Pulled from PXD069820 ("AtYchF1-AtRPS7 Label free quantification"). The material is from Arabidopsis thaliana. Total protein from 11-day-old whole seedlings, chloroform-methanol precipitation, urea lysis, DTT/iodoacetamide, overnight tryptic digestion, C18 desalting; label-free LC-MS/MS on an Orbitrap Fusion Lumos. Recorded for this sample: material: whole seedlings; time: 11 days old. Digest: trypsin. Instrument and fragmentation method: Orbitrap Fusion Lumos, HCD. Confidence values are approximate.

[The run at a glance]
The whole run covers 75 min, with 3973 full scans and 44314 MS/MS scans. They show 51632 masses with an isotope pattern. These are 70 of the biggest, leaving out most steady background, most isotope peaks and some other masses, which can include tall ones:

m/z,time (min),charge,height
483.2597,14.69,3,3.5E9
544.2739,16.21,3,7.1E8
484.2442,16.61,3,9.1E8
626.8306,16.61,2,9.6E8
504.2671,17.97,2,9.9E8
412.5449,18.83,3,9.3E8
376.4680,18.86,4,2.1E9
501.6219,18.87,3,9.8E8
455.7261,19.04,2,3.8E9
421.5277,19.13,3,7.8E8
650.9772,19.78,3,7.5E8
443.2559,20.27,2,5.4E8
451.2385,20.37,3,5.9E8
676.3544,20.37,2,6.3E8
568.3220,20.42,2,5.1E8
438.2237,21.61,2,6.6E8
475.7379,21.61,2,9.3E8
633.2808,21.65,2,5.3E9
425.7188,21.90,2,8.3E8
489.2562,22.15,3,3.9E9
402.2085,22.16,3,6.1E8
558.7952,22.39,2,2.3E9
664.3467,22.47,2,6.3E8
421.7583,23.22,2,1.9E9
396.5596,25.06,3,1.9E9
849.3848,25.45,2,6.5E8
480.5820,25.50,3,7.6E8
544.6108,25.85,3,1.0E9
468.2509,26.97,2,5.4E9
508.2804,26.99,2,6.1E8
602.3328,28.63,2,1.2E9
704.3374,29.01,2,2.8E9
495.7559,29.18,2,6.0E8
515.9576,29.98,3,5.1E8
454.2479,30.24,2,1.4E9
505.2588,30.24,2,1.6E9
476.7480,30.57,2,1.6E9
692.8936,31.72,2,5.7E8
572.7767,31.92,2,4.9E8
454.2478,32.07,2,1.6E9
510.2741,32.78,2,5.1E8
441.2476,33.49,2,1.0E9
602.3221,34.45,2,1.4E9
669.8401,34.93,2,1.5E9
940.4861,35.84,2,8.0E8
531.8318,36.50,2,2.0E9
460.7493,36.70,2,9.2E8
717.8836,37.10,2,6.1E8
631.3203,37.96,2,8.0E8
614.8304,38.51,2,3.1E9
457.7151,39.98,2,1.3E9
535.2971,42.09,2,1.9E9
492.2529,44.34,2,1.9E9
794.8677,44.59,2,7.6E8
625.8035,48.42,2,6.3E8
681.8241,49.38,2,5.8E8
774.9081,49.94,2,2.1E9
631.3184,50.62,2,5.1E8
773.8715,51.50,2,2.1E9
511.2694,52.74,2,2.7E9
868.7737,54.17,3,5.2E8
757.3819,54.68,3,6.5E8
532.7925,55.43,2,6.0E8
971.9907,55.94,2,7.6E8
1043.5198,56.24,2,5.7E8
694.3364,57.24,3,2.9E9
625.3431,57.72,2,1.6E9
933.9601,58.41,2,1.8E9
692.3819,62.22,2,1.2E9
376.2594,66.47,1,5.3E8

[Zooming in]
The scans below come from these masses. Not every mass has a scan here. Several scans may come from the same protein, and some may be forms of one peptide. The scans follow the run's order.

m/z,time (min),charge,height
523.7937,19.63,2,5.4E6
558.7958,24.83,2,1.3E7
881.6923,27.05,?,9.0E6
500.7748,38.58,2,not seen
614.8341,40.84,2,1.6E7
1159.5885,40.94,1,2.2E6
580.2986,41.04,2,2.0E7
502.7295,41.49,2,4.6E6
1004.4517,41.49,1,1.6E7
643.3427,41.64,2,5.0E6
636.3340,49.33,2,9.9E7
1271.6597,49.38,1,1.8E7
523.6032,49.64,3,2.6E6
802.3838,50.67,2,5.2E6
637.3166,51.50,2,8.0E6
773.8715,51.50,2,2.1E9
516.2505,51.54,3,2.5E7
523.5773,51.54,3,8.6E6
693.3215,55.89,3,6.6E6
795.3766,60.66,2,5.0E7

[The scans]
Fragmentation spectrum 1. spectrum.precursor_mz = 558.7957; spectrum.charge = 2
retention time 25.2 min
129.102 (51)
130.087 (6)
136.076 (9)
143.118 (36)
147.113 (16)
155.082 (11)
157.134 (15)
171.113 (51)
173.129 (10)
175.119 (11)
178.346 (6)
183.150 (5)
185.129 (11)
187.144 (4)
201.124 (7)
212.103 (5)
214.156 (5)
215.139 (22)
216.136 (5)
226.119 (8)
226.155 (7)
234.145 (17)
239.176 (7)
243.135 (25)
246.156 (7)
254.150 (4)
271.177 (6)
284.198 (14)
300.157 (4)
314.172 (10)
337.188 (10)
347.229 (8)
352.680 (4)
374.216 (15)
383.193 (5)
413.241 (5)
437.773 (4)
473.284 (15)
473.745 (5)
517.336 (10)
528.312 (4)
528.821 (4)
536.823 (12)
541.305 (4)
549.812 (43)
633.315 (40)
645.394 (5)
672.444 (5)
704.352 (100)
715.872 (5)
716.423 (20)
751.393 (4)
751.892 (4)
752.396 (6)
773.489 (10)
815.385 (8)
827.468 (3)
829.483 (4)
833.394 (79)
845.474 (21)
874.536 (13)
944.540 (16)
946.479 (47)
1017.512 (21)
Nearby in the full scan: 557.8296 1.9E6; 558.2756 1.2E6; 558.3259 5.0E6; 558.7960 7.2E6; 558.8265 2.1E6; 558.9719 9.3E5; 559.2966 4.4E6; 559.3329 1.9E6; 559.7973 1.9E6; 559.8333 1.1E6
Marked peaks: 175.12 y1; 246.16 y2; 374.22 y3; 473.28 y4; 633.32 y5; 704.35 y6; 352.68 y6++; 833.39 y7; 946.48 y8; 473.75 y8++; 1017.51 y9; 171.11 b2; 284.20 b3; 413.24 b4; 815.39 y7-H2O; 143.12 a2; 157.13 int. AL-CO; 185.13 int. AL; 215.14 int. LE-CO; 243.14 int. LE; 314.17 int. ALE
Suggested sequence: VALEAC(+57.02)VQAR [99%]
Protein: Ribulose bisphosphate carboxylase large chain (rbcL, O03042)

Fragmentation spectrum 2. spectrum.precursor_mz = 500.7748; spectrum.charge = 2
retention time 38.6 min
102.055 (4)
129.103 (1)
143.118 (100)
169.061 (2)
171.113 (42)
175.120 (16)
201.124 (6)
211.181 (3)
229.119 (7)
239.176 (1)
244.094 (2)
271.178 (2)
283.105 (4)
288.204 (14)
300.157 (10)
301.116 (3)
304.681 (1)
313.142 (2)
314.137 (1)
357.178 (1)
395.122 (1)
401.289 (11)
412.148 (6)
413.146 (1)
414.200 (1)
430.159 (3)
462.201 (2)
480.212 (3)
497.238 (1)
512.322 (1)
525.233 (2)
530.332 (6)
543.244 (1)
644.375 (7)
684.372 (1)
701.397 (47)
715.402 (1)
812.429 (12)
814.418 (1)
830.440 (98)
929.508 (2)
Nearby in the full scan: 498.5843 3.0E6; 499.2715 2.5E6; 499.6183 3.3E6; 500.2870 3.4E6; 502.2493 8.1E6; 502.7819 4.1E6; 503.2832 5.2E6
Marked peaks: 175.12 y1; 288.20 y2; 401.29 y3; 530.33 y4; 644.38 y5; 701.40 y6; 830.44 y7; 929.51 y8; 171.11 b2; 300.16 b3; 357.18 b4; 271.18 y2-NH3; 512.32 y4-H2O; 684.37 y6-NH3; 812.43 y7-H2O; 143.12 a2; 201.12 int. VE-CO; 229.12 int. VE; 244.09 int. NE; 283.11 int. EGN-H2O; 301.12 int. EGN; 414.20 int. GNEI; 430.16 int. EGNE; 102.06 immonium E
Suggested sequence: AVEGNEIIR [99%]
Protein: Ribulose bisphosphate carboxylase large chain (rbcL, O03042)

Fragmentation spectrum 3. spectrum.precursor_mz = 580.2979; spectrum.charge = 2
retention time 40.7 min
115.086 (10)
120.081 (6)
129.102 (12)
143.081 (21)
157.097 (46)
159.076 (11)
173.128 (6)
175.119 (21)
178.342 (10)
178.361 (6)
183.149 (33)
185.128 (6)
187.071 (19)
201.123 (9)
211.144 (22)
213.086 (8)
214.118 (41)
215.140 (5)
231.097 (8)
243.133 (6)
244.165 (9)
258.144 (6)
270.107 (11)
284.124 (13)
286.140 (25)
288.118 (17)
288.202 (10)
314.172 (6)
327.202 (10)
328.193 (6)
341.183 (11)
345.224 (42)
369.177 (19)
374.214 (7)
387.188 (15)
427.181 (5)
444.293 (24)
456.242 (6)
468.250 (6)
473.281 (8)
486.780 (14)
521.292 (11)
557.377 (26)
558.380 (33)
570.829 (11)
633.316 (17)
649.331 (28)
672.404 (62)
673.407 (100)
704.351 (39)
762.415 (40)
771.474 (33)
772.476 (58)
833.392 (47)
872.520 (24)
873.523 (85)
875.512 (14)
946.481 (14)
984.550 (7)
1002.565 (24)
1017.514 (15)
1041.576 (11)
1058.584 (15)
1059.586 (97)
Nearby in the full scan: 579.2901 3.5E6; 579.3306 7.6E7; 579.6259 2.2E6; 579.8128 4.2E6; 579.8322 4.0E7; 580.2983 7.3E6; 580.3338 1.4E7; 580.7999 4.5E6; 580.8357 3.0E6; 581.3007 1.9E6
Compared with scan 1, the neutral mass is about 43.00 Da heavier. The peaks in common include that scan's y1, y3, y4, y5, y6, y7, y8 and y9. Moved by the same mass: scan 1's b2 to 214.12, b3 to 327.20, b4 to 456.24.
Marked peaks: 175.12 y1; 374.21 y3; 473.28 y4; 633.32 y5; 704.35 y6; 833.39 y7; 946.48 y8; 1017.51 y9; 143.08 b1; 214.12 b2; 327.20 b3; 456.24 b4; 115.09 a1
Suggested sequence: (+43.01)-VALEAC(+57.02)VQAR [85%]
Protein: Ribulose bisphosphate carboxylase large chain (rbcL, O03042)

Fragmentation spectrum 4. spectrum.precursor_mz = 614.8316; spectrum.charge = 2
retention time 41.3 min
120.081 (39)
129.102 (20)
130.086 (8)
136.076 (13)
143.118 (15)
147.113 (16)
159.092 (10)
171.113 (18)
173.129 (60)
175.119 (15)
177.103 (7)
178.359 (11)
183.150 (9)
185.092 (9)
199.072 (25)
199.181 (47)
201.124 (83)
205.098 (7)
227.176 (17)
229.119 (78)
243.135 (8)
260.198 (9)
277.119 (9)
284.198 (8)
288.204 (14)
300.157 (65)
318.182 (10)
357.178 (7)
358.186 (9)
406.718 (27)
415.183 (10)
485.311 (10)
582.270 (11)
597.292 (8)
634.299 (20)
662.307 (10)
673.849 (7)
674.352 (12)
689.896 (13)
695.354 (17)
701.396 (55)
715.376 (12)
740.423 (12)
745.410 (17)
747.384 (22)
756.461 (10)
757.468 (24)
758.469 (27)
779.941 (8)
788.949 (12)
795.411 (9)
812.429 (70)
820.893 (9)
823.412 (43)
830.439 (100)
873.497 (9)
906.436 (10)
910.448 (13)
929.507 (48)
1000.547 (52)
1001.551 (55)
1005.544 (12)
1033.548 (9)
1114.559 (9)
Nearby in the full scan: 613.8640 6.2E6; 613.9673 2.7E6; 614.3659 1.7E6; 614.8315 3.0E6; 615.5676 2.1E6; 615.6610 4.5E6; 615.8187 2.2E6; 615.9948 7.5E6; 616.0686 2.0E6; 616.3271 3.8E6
Against scan 2, this peptide measures about 228.11 Da heavier. Shared peaks include that scan's y1, y2, y6, y7 and y8.
Marked peaks: 175.12 y1; 288.20 y2; 701.40 y6; 830.44 y7; 929.51 y8; 1000.55 y9; 229.12 b2; 300.16 b3; 812.43 y7-H2O; 406.72 y7-H2O++; 201.12 a2; 143.12 int. AV-CO; 171.11 int. AV; 199.18 int. II-CO; 227.18 int. II; 243.14 int. EI; 284.20 int. LAV; 357.18 int. NEI; 1001.55 y9 13C
Suggested sequence: DLAVEGNEIIR [99%]
Protein: Ribulose bisphosphate carboxylase large chain (rbcL, O03042)
Looks chimeric with: DRFYLQPLPPTEAAAR (3+), giving 582.27 b4; 695.35 b5; 715.38 y7; 823.41 b6; 1033.55 b8

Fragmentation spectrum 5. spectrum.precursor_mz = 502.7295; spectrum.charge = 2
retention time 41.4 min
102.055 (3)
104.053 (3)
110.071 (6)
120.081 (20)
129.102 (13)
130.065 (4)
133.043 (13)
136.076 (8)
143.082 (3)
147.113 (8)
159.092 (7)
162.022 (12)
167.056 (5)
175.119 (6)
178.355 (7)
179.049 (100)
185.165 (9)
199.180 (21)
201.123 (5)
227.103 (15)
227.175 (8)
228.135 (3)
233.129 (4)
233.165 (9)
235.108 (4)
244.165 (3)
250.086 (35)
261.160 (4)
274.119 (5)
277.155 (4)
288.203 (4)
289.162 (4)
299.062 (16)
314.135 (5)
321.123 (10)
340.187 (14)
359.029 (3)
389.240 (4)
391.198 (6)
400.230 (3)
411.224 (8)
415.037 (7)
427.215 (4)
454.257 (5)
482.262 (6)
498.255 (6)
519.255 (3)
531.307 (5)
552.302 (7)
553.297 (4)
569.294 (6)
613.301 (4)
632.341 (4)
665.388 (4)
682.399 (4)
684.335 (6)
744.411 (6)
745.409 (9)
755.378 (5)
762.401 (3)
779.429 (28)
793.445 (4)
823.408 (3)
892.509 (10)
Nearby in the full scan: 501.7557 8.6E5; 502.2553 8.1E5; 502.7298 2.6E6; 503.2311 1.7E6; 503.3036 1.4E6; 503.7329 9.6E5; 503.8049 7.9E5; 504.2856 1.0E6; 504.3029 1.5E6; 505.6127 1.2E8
Marked peaks: 179.05 y1; 250.09 y2; 321.12 y3; 274.12 b2; 613.30 b5; 684.34 b6; 755.38 b7; 314.14 int. SPE; 340.19 int. PEL; 411.22 int. PELA; 482.26 int. PELAA; 553.30 int. PELAAA; 102.06 immonium E; 133.04 immonium C(cam); 159.09 immonium W
Suggested sequence: WSPELAAAC(+57.02) [98%]
Protein: Ribulose bisphosphate carboxylase large chain (rbcL, O03042)

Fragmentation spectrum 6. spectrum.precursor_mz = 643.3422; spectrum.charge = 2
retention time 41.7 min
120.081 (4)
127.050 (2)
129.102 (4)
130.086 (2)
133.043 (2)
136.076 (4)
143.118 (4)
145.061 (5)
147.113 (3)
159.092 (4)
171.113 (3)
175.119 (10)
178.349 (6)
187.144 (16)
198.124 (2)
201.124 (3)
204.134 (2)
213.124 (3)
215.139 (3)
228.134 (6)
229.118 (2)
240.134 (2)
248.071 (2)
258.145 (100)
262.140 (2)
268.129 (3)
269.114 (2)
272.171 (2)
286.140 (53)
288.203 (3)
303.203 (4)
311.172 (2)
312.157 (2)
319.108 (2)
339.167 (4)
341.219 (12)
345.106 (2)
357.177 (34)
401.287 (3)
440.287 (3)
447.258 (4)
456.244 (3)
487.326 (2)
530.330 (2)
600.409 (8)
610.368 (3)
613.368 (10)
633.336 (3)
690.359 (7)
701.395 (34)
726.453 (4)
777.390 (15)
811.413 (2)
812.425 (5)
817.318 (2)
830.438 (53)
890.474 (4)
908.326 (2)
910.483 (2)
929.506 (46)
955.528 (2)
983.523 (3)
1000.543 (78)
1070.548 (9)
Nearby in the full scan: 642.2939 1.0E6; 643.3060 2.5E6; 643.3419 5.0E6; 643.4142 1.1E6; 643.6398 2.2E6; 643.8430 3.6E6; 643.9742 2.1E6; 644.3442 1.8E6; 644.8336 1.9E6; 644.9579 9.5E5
Marked peaks: 175.12 y1; 288.20 y2; 401.29 y3; 530.33 y4; 701.40 y6; 830.44 y7; 929.51 y8; 1000.54 y9; 286.14 b2; 357.18 b3; 456.24 b4; 812.43 y7-H2O; 983.52 y9-NH3; 268.13 b2-H2O; 339.17 b3-H2O; 145.06 a1; 258.15 a2; 143.12 int. AV-CO; 171.11 int. AV; 201.12 int. VE-CO; 229.12 int. VE
Suggested sequence: (+57.02)-DLAVEGNEIIR [45%]; D(+57.02)LAVEGNEIIR [10%]
Same sequence; the site is what is uncertain.
Protein: Ribulose bisphosphate carboxylase large chain (rbcL, O03042), if the peptide is right

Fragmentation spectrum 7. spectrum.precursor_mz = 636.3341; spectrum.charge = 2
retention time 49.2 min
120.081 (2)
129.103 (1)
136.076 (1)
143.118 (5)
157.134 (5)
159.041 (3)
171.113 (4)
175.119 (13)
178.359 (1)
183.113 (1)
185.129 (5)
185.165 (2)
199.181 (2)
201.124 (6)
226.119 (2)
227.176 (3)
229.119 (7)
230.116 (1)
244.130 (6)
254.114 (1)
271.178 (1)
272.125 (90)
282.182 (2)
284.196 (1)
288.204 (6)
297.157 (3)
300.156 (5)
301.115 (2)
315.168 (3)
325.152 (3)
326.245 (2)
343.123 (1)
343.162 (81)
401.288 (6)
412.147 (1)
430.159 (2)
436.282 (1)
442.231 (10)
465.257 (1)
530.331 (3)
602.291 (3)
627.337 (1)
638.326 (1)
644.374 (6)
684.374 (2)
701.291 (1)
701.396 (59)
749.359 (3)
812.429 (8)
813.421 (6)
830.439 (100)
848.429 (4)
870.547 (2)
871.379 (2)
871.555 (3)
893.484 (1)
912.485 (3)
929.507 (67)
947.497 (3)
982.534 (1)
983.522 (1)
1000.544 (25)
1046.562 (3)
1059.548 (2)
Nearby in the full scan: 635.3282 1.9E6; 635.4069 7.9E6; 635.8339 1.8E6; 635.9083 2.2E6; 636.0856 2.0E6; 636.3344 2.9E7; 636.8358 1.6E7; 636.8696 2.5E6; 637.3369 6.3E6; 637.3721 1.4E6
Against scan 4, the neutral mass is about 43.01 Da heavier. The peaks in common include scan 4's y1, y2, y6, y7, y8 and y9. Shifted by that mass: scan 4's b2 to 272.13, b3 to 343.16.
Marked peaks: 175.12 y1; 288.20 y2; 401.29 y3; 530.33 y4; 644.37 y5; 701.40 y6; 830.44 y7; 929.51 y8; 465.26 y8++; 1000.54 y9; 159.04 b1; 272.13 b2; 343.16 b3; 442.23 b4; 871.38 b8; 271.18 y2-NH3; 684.37 y6-NH3; 812.43 y7-H2O; 912.49 y8-NH3; 982.53 y9-H2O; 983.52 y9-NH3; 254.11 b2-H2O; 325.15 b3-H2O; 244.13 a2; 315.17 a3; 143.12 int. AV-CO; 157.13 int. LA-CO; 171.11 int. AV; 185.13 int. LA; 199.18 int. II-CO; 201.12 int. VE-CO; 227.18 int. II; 229.12 int. VE; 284.20 int. LAV; 300.16 int. AVE; 301.12 int. EGN; 430.16 int. EGNE
Suggested sequence: (+43.01)-DLAVEGNEIIR [85%]
Protein: Ribulose bisphosphate carboxylase large chain (rbcL, O03042)

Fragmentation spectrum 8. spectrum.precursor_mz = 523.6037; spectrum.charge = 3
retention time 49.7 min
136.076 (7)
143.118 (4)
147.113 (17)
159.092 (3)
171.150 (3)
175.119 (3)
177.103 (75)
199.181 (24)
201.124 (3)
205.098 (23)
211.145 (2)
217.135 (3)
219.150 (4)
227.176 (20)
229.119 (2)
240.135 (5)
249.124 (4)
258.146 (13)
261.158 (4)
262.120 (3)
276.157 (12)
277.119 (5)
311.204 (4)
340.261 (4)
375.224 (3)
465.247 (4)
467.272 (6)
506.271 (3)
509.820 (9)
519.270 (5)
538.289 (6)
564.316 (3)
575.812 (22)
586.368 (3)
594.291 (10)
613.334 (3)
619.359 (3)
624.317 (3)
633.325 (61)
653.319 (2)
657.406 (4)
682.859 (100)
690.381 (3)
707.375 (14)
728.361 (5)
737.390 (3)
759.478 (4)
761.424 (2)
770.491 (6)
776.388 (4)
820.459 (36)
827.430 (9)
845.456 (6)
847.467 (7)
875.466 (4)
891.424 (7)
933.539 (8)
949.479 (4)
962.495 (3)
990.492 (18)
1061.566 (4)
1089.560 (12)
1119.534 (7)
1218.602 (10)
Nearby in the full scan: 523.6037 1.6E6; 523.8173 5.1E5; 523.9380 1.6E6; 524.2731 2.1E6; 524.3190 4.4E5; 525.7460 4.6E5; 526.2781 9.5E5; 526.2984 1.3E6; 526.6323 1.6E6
Marked peaks: 147.11 y1; 276.16 y2; 375.22 y3; 538.29 y4; 653.32 y5; 519.27 y8++; 575.81 y9++; 633.33 y10++; 682.86 y11++; 205.10 b2; 258.15 y2-H2O; 624.32 y10-H2O++; 177.10 a2; 199.18 int. LL-CO; 201.12 int. DL-CO; 227.18 int. LL; 229.12 int. DL; 136.08 immonium Y
Suggested sequence: GFVDLLRDDYVEK [99%]
Protein: Ribulose bisphosphate carboxylase large chain (rbcL, O03042)

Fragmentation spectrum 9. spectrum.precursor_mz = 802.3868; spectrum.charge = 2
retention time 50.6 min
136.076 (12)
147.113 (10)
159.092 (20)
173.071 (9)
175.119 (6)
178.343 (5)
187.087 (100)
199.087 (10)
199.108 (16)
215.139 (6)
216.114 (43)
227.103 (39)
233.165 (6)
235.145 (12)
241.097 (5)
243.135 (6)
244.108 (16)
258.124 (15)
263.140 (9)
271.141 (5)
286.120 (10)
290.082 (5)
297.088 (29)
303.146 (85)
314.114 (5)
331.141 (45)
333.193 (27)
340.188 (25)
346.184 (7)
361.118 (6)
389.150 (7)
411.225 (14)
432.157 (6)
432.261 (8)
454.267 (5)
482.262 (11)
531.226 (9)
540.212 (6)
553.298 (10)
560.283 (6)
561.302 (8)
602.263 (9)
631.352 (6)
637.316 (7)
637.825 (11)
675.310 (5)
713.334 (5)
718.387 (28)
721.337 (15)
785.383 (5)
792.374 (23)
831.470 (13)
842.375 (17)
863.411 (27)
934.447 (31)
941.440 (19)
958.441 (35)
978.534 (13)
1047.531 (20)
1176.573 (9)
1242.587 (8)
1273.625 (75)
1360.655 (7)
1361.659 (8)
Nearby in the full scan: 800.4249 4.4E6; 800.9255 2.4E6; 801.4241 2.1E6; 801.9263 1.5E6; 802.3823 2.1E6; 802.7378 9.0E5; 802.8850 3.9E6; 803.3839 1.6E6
Marked peaks: 147.11 y1; 333.19 y2; 432.26 y3; 561.30 y4; 721.34 y5; 792.37 y6; 863.41 y7; 934.45 y8; 1047.53 y9; 1176.57 y10; 1273.63 y11; 637.32 y11++; 1360.66 y12; 244.11 b1; 331.14 b2; 216.11 a1; 303.15 a2; 199.11 int. PE-CO; 215.14 int. EL-CO; 227.10 int. PE; 243.14 int. EL; 290.08 int. C(+57.02)E; 340.19 int. PEL; 361.12 int. AC(+57.02)E; 389.15 int. C(+57.02)EV; 411.23 int. PELA; 432.16 int. AAC(+57.02)E; 482.26 int. PELAA; 553.30 int. PELAAA; 159.09 immonium W; 1361.66 y12 13C
Suggested sequence: (+57.02)-WSPELAAAC(+57.02)EVWK [85%]
Protein: Ribulose bisphosphate carboxylase large chain (rbcL, O03042)

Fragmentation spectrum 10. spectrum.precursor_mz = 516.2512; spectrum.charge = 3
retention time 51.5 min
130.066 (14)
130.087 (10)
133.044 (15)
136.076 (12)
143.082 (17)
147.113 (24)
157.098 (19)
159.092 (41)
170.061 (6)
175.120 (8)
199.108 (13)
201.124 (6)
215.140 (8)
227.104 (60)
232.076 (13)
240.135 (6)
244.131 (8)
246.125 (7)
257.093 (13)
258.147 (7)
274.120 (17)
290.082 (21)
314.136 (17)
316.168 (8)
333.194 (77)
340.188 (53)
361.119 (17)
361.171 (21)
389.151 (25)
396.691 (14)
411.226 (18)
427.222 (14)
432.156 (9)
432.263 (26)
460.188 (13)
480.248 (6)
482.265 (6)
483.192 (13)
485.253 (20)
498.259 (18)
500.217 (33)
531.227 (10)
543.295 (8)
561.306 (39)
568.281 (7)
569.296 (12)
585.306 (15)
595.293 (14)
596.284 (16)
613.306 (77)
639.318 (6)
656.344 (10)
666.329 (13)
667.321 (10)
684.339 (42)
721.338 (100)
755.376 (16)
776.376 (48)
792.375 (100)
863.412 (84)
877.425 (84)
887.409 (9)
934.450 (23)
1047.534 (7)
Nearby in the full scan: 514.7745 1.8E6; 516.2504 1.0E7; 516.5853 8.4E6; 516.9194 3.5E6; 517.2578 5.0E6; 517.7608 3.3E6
Relative to scan 9, this peptide measures about 57.03 Da lighter. Shared peaks include scan 9's y2, y3, y4, y5, y6, y7, y8 and y9. Shifted by that mass: scan 9's b2 to 274.12.
Marked peaks: 147.11 y1; 333.19 y2; 432.26 y3; 561.31 y4; 721.34 y5; 361.17 y5++; 792.38 y6; 396.69 y6++; 863.41 y7; 934.45 y8; 1047.53 y9; 274.12 b2; 500.22 b4; 613.31 b5; 684.34 b6; 755.38 b7; 130.09 y1-NH3; 316.17 y2-NH3; 543.30 y4-H2O; 595.29 b5-H2O; 666.33 b6-H2O; 246.13 a2; 585.31 a5; 656.34 a6; 143.08 int. AA; 199.11 int. PE-CO; 227.10 int. PE; 232.08 int. AC(+57.02); 290.08 int. C(+57.02)E; 314.14 int. SPE; 340.19 int. PEL; 361.12 int. AC(+57.02)E; 389.15 int. C(+57.02)EV; 411.23 int. PELA; 427.22 int. SPEL; 432.16 int. AAC(+57.02)E; 460.19 int. AC(+57.02)EV; 482.27 int. PELAA; 133.04 immonium C(cam); 159.09 immonium W
Suggested sequence: WSPELAAAC(+57.02)EVWK [99%]
Protein: Ribulose bisphosphate carboxylase large chain (rbcL, O03042)

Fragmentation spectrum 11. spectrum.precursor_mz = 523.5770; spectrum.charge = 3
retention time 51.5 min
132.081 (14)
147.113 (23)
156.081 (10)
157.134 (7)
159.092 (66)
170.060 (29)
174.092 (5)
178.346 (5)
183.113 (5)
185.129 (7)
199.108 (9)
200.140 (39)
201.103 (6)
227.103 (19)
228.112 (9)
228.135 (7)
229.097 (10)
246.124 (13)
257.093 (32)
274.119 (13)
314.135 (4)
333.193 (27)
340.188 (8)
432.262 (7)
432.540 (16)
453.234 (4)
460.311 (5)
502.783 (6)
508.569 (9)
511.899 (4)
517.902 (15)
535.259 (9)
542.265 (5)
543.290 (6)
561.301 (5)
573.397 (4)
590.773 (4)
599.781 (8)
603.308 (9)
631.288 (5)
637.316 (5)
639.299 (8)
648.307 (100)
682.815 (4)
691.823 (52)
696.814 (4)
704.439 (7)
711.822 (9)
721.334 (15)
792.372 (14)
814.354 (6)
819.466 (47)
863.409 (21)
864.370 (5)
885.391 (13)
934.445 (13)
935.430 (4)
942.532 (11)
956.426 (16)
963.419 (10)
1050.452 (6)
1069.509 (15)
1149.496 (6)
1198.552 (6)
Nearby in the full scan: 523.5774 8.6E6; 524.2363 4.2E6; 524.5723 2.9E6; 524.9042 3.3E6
Marked peaks: -
Suggested sequence: unknown

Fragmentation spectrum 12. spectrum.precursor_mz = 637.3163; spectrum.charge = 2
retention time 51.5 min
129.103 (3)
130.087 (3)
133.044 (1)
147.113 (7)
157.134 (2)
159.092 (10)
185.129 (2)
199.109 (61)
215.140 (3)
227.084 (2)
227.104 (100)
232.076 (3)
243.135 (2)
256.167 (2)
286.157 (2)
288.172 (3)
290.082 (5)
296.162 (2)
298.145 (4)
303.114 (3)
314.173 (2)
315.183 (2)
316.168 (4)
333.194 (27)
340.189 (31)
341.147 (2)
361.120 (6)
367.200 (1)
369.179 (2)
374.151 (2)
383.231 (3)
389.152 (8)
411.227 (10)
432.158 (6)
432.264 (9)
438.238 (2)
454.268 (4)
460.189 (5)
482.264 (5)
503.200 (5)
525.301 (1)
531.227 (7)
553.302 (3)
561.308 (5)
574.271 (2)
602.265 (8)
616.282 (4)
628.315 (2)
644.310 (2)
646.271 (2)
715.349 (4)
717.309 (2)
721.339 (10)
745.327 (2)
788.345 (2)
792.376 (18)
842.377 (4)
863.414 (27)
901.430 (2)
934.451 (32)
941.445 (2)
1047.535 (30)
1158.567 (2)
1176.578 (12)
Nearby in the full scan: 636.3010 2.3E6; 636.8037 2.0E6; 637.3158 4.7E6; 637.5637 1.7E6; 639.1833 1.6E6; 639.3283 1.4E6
Against scan 10, the neutral mass is about 273.11 Da lighter. The peaks in common include scan 10's y2, y3, y4, y5, y6, y7, y8 and y9. Shifted by that mass: that scan's b4 to 227.10 (b2 here), b5 to 340.19 (b3 here), b6 to 411.23 (b4 here), b7 to 482.26 (b5 here).
Marked peaks: 147.11 y1; 333.19 y2; 432.26 y3; 561.31 y4; 721.34 y5; 792.38 y6; 863.41 y7; 934.45 y8; 1047.54 y9; 1176.58 y10; 227.10 b2; 340.19 b3; 411.23 b4; 482.26 b5; 553.30 b6; 842.38 b8; 941.45 b9; 129.10 y1-H2O; 130.09 y1-NH3; 315.18 y2-H2O; 316.17 y2-NH3; 1158.57 y10-H2O; 199.11 a2; 383.23 a4; 454.27 a5; 628.32 parent-H2O++; 157.13 int. LA-CO; 185.13 int. LA; 215.14 int. EL-CO; 232.08 int. AC(+57.02); 243.14 int. EL; 256.17 int. LAA; 286.16 int. VW; 290.08 int. C(+57.02)E; 296.16 int. ELA-H2O; 303.11 int. AAC(+57.02); 314.17 int. ELA; 361.12 int. AC(+57.02)E; 374.15 int. AAAC(+57.02); 389.15 int. C(+57.02)EV; 432.16 int. AAC(+57.02)E; 460.19 int. AC(+57.02)EV; 133.04 immonium C(cam); 159.09 immonium W
Suggested sequence: PELAAAC(+57.02)EVWK [99%]
Protein: Ribulose bisphosphate carboxylase large chain (rbcL, O03042)

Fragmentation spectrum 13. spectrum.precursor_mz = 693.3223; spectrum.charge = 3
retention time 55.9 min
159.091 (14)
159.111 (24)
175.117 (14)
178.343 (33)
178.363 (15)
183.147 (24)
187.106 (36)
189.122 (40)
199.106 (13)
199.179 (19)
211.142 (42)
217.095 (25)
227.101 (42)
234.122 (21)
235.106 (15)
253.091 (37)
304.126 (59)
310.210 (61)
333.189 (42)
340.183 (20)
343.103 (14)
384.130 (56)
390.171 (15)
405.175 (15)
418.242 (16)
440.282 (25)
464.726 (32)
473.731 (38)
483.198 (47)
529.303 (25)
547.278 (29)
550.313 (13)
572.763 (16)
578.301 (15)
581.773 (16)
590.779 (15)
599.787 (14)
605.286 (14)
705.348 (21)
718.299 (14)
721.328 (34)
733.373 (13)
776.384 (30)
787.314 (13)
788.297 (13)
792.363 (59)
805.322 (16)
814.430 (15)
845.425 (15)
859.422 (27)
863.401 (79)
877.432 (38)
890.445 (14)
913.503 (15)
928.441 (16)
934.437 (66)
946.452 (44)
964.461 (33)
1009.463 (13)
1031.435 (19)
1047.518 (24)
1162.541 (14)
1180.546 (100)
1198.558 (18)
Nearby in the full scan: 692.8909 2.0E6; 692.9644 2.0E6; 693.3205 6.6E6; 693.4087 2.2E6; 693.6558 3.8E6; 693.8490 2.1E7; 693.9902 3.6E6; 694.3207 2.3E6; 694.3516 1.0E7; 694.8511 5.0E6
Compared with scan 9, the neutral mass is about 474.19 Da heavier. The peaks in common include that scan's y2, y5, y6, y7, y8 and y9. Moved by the same mass: that scan's b1 to 718.30 (b5 here), b2 to 805.32 (b6 here).
Marked peaks: 333.19 y2; 721.33 y5; 792.36 y6; 863.40 y7; 934.44 y8; 1047.52 y9; 859.42 y14++; 718.30 b5; 805.32 b6; 343.10 b3-H2O; 787.31 b6-H2O; 788.30 b6-NH3; 340.18 int. PEL; 159.09 immonium W
Suggested sequence: EAC(+57.02)K(+43.01)WSPELAAAC(+57.02)EVWK [65%]; (+43.01)-EAC(+57.02)KWSPELAAAC(+57.02)EVWK [15%]
Same sequence; the site is what is uncertain.
Protein: Ribulose bisphosphate carboxylase large chain (rbcL, O03042)

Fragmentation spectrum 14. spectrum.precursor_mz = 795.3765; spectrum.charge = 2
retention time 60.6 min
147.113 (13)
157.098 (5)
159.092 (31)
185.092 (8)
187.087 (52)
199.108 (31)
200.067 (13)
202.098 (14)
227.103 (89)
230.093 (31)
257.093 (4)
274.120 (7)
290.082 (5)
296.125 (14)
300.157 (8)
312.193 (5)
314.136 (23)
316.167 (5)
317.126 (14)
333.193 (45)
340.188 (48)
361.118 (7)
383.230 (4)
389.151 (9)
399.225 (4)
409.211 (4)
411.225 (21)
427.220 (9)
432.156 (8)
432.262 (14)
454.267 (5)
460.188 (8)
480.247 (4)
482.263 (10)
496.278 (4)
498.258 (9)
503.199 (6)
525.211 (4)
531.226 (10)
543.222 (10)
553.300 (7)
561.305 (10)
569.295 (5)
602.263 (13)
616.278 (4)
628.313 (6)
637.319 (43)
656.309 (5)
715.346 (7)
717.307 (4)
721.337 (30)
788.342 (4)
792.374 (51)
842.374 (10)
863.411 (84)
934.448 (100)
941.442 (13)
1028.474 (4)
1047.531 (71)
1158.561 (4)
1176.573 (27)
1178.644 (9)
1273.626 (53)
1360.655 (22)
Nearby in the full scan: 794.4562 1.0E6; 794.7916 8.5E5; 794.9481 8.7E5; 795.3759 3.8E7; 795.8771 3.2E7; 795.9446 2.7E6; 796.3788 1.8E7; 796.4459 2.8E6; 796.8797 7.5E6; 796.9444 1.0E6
Compared with scan 9, the neutral mass is about 14.02 Da lighter. Recurring here: scan 9's y6, y7, y8, y9, y10, y11, y11++ and y12. Moved by the same mass: scan 9's b1 to 230.09, b2 to 317.13.
Marked peaks: 147.11 y1; 333.19 y2; 432.26 y3; 561.31 y4; 721.34 y5; 792.37 y6; 863.41 y7; 934.45 y8; 1047.53 y9; 1176.57 y10; 1273.63 y11; 637.32 y11++; 1360.66 y12; 230.09 b1; 317.13 b2; 543.22 b4; 656.31 b5; 316.17 y2-NH3; 1158.56 y10-H2O; 628.31 y11-H2O++; 525.21 b4-H2O; 202.10 a1; 157.10 int. SP-CO; 185.09 int. SP; 199.11 int. PE-CO; 227.10 int. PE; 290.08 int. C(+57.02)E; 296.13 int. SPE-H2O; 314.14 int. SPE; 340.19 int. PEL; 361.12 int. AC(+57.02)E; 389.15 int. C(+57.02)EV; 411.23 int. PELA; 427.22 int. SPEL; 432.16 int. AAC(+57.02)E; 460.19 int. AC(+57.02)EV; 482.26 int. PELAA; 553.30 int. PELAAA; 159.09 immonium W
Suggested sequence: (+43.01)-WSPELAAAC(+57.02)EVWK [90%]
Protein: Ribulose bisphosphate carboxylase large chain (rbcL, O03042)

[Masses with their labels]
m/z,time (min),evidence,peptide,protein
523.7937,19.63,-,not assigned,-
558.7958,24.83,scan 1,VALEAC(+57.02)VQAR,rbcL
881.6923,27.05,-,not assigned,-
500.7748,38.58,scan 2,AVEGNEIIR,rbcL
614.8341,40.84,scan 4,DLAVEGNEIIR,rbcL
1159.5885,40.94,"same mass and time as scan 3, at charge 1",(+43.01)-VALEAC(+57.02)VQAR,rbcL
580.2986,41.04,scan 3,(+43.01)-VALEAC(+57.02)VQAR,rbcL
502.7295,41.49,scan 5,WSPELAAAC(+57.02),rbcL
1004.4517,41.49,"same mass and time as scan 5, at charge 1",WSPELAAAC(+57.02),rbcL
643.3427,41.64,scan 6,(+57.02)-DLAVEGNEIIR (only a guess),"rbcL, if the peptide is right"
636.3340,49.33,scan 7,(+43.01)-DLAVEGNEIIR,rbcL
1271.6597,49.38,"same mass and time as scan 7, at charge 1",(+43.01)-DLAVEGNEIIR,rbcL
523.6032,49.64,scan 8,GFVDLLRDDYVEK,rbcL
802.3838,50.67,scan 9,(+57.02)-WSPELAAAC(+57.02)EVWK,rbcL
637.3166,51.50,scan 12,PELAAAC(+57.02)EVWK,rbcL
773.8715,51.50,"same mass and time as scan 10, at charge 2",WSPELAAAC(+57.02)EVWK,rbcL
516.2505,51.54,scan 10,WSPELAAAC(+57.02)EVWK,rbcL
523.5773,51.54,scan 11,not assigned,-
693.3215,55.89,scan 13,EAC(+57.02)K(+43.01)WSPELAAAC(+57.02)EVWK (site uncertain),rbcL
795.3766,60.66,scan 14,(+43.01)-WSPELAAAC(+57.02)EVWK,rbcL

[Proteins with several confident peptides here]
- Scans 1, 2, 3, 4, 5, 7, 8, 9, 10, 12, 13 and 14: 8 peptides of Ribulose bisphosphate carboxylase large chain (rbcL, O03042). These scans cover residues 344-356, 422-431 and 436-463 of its 479 residues. Scan 6 may belong here too.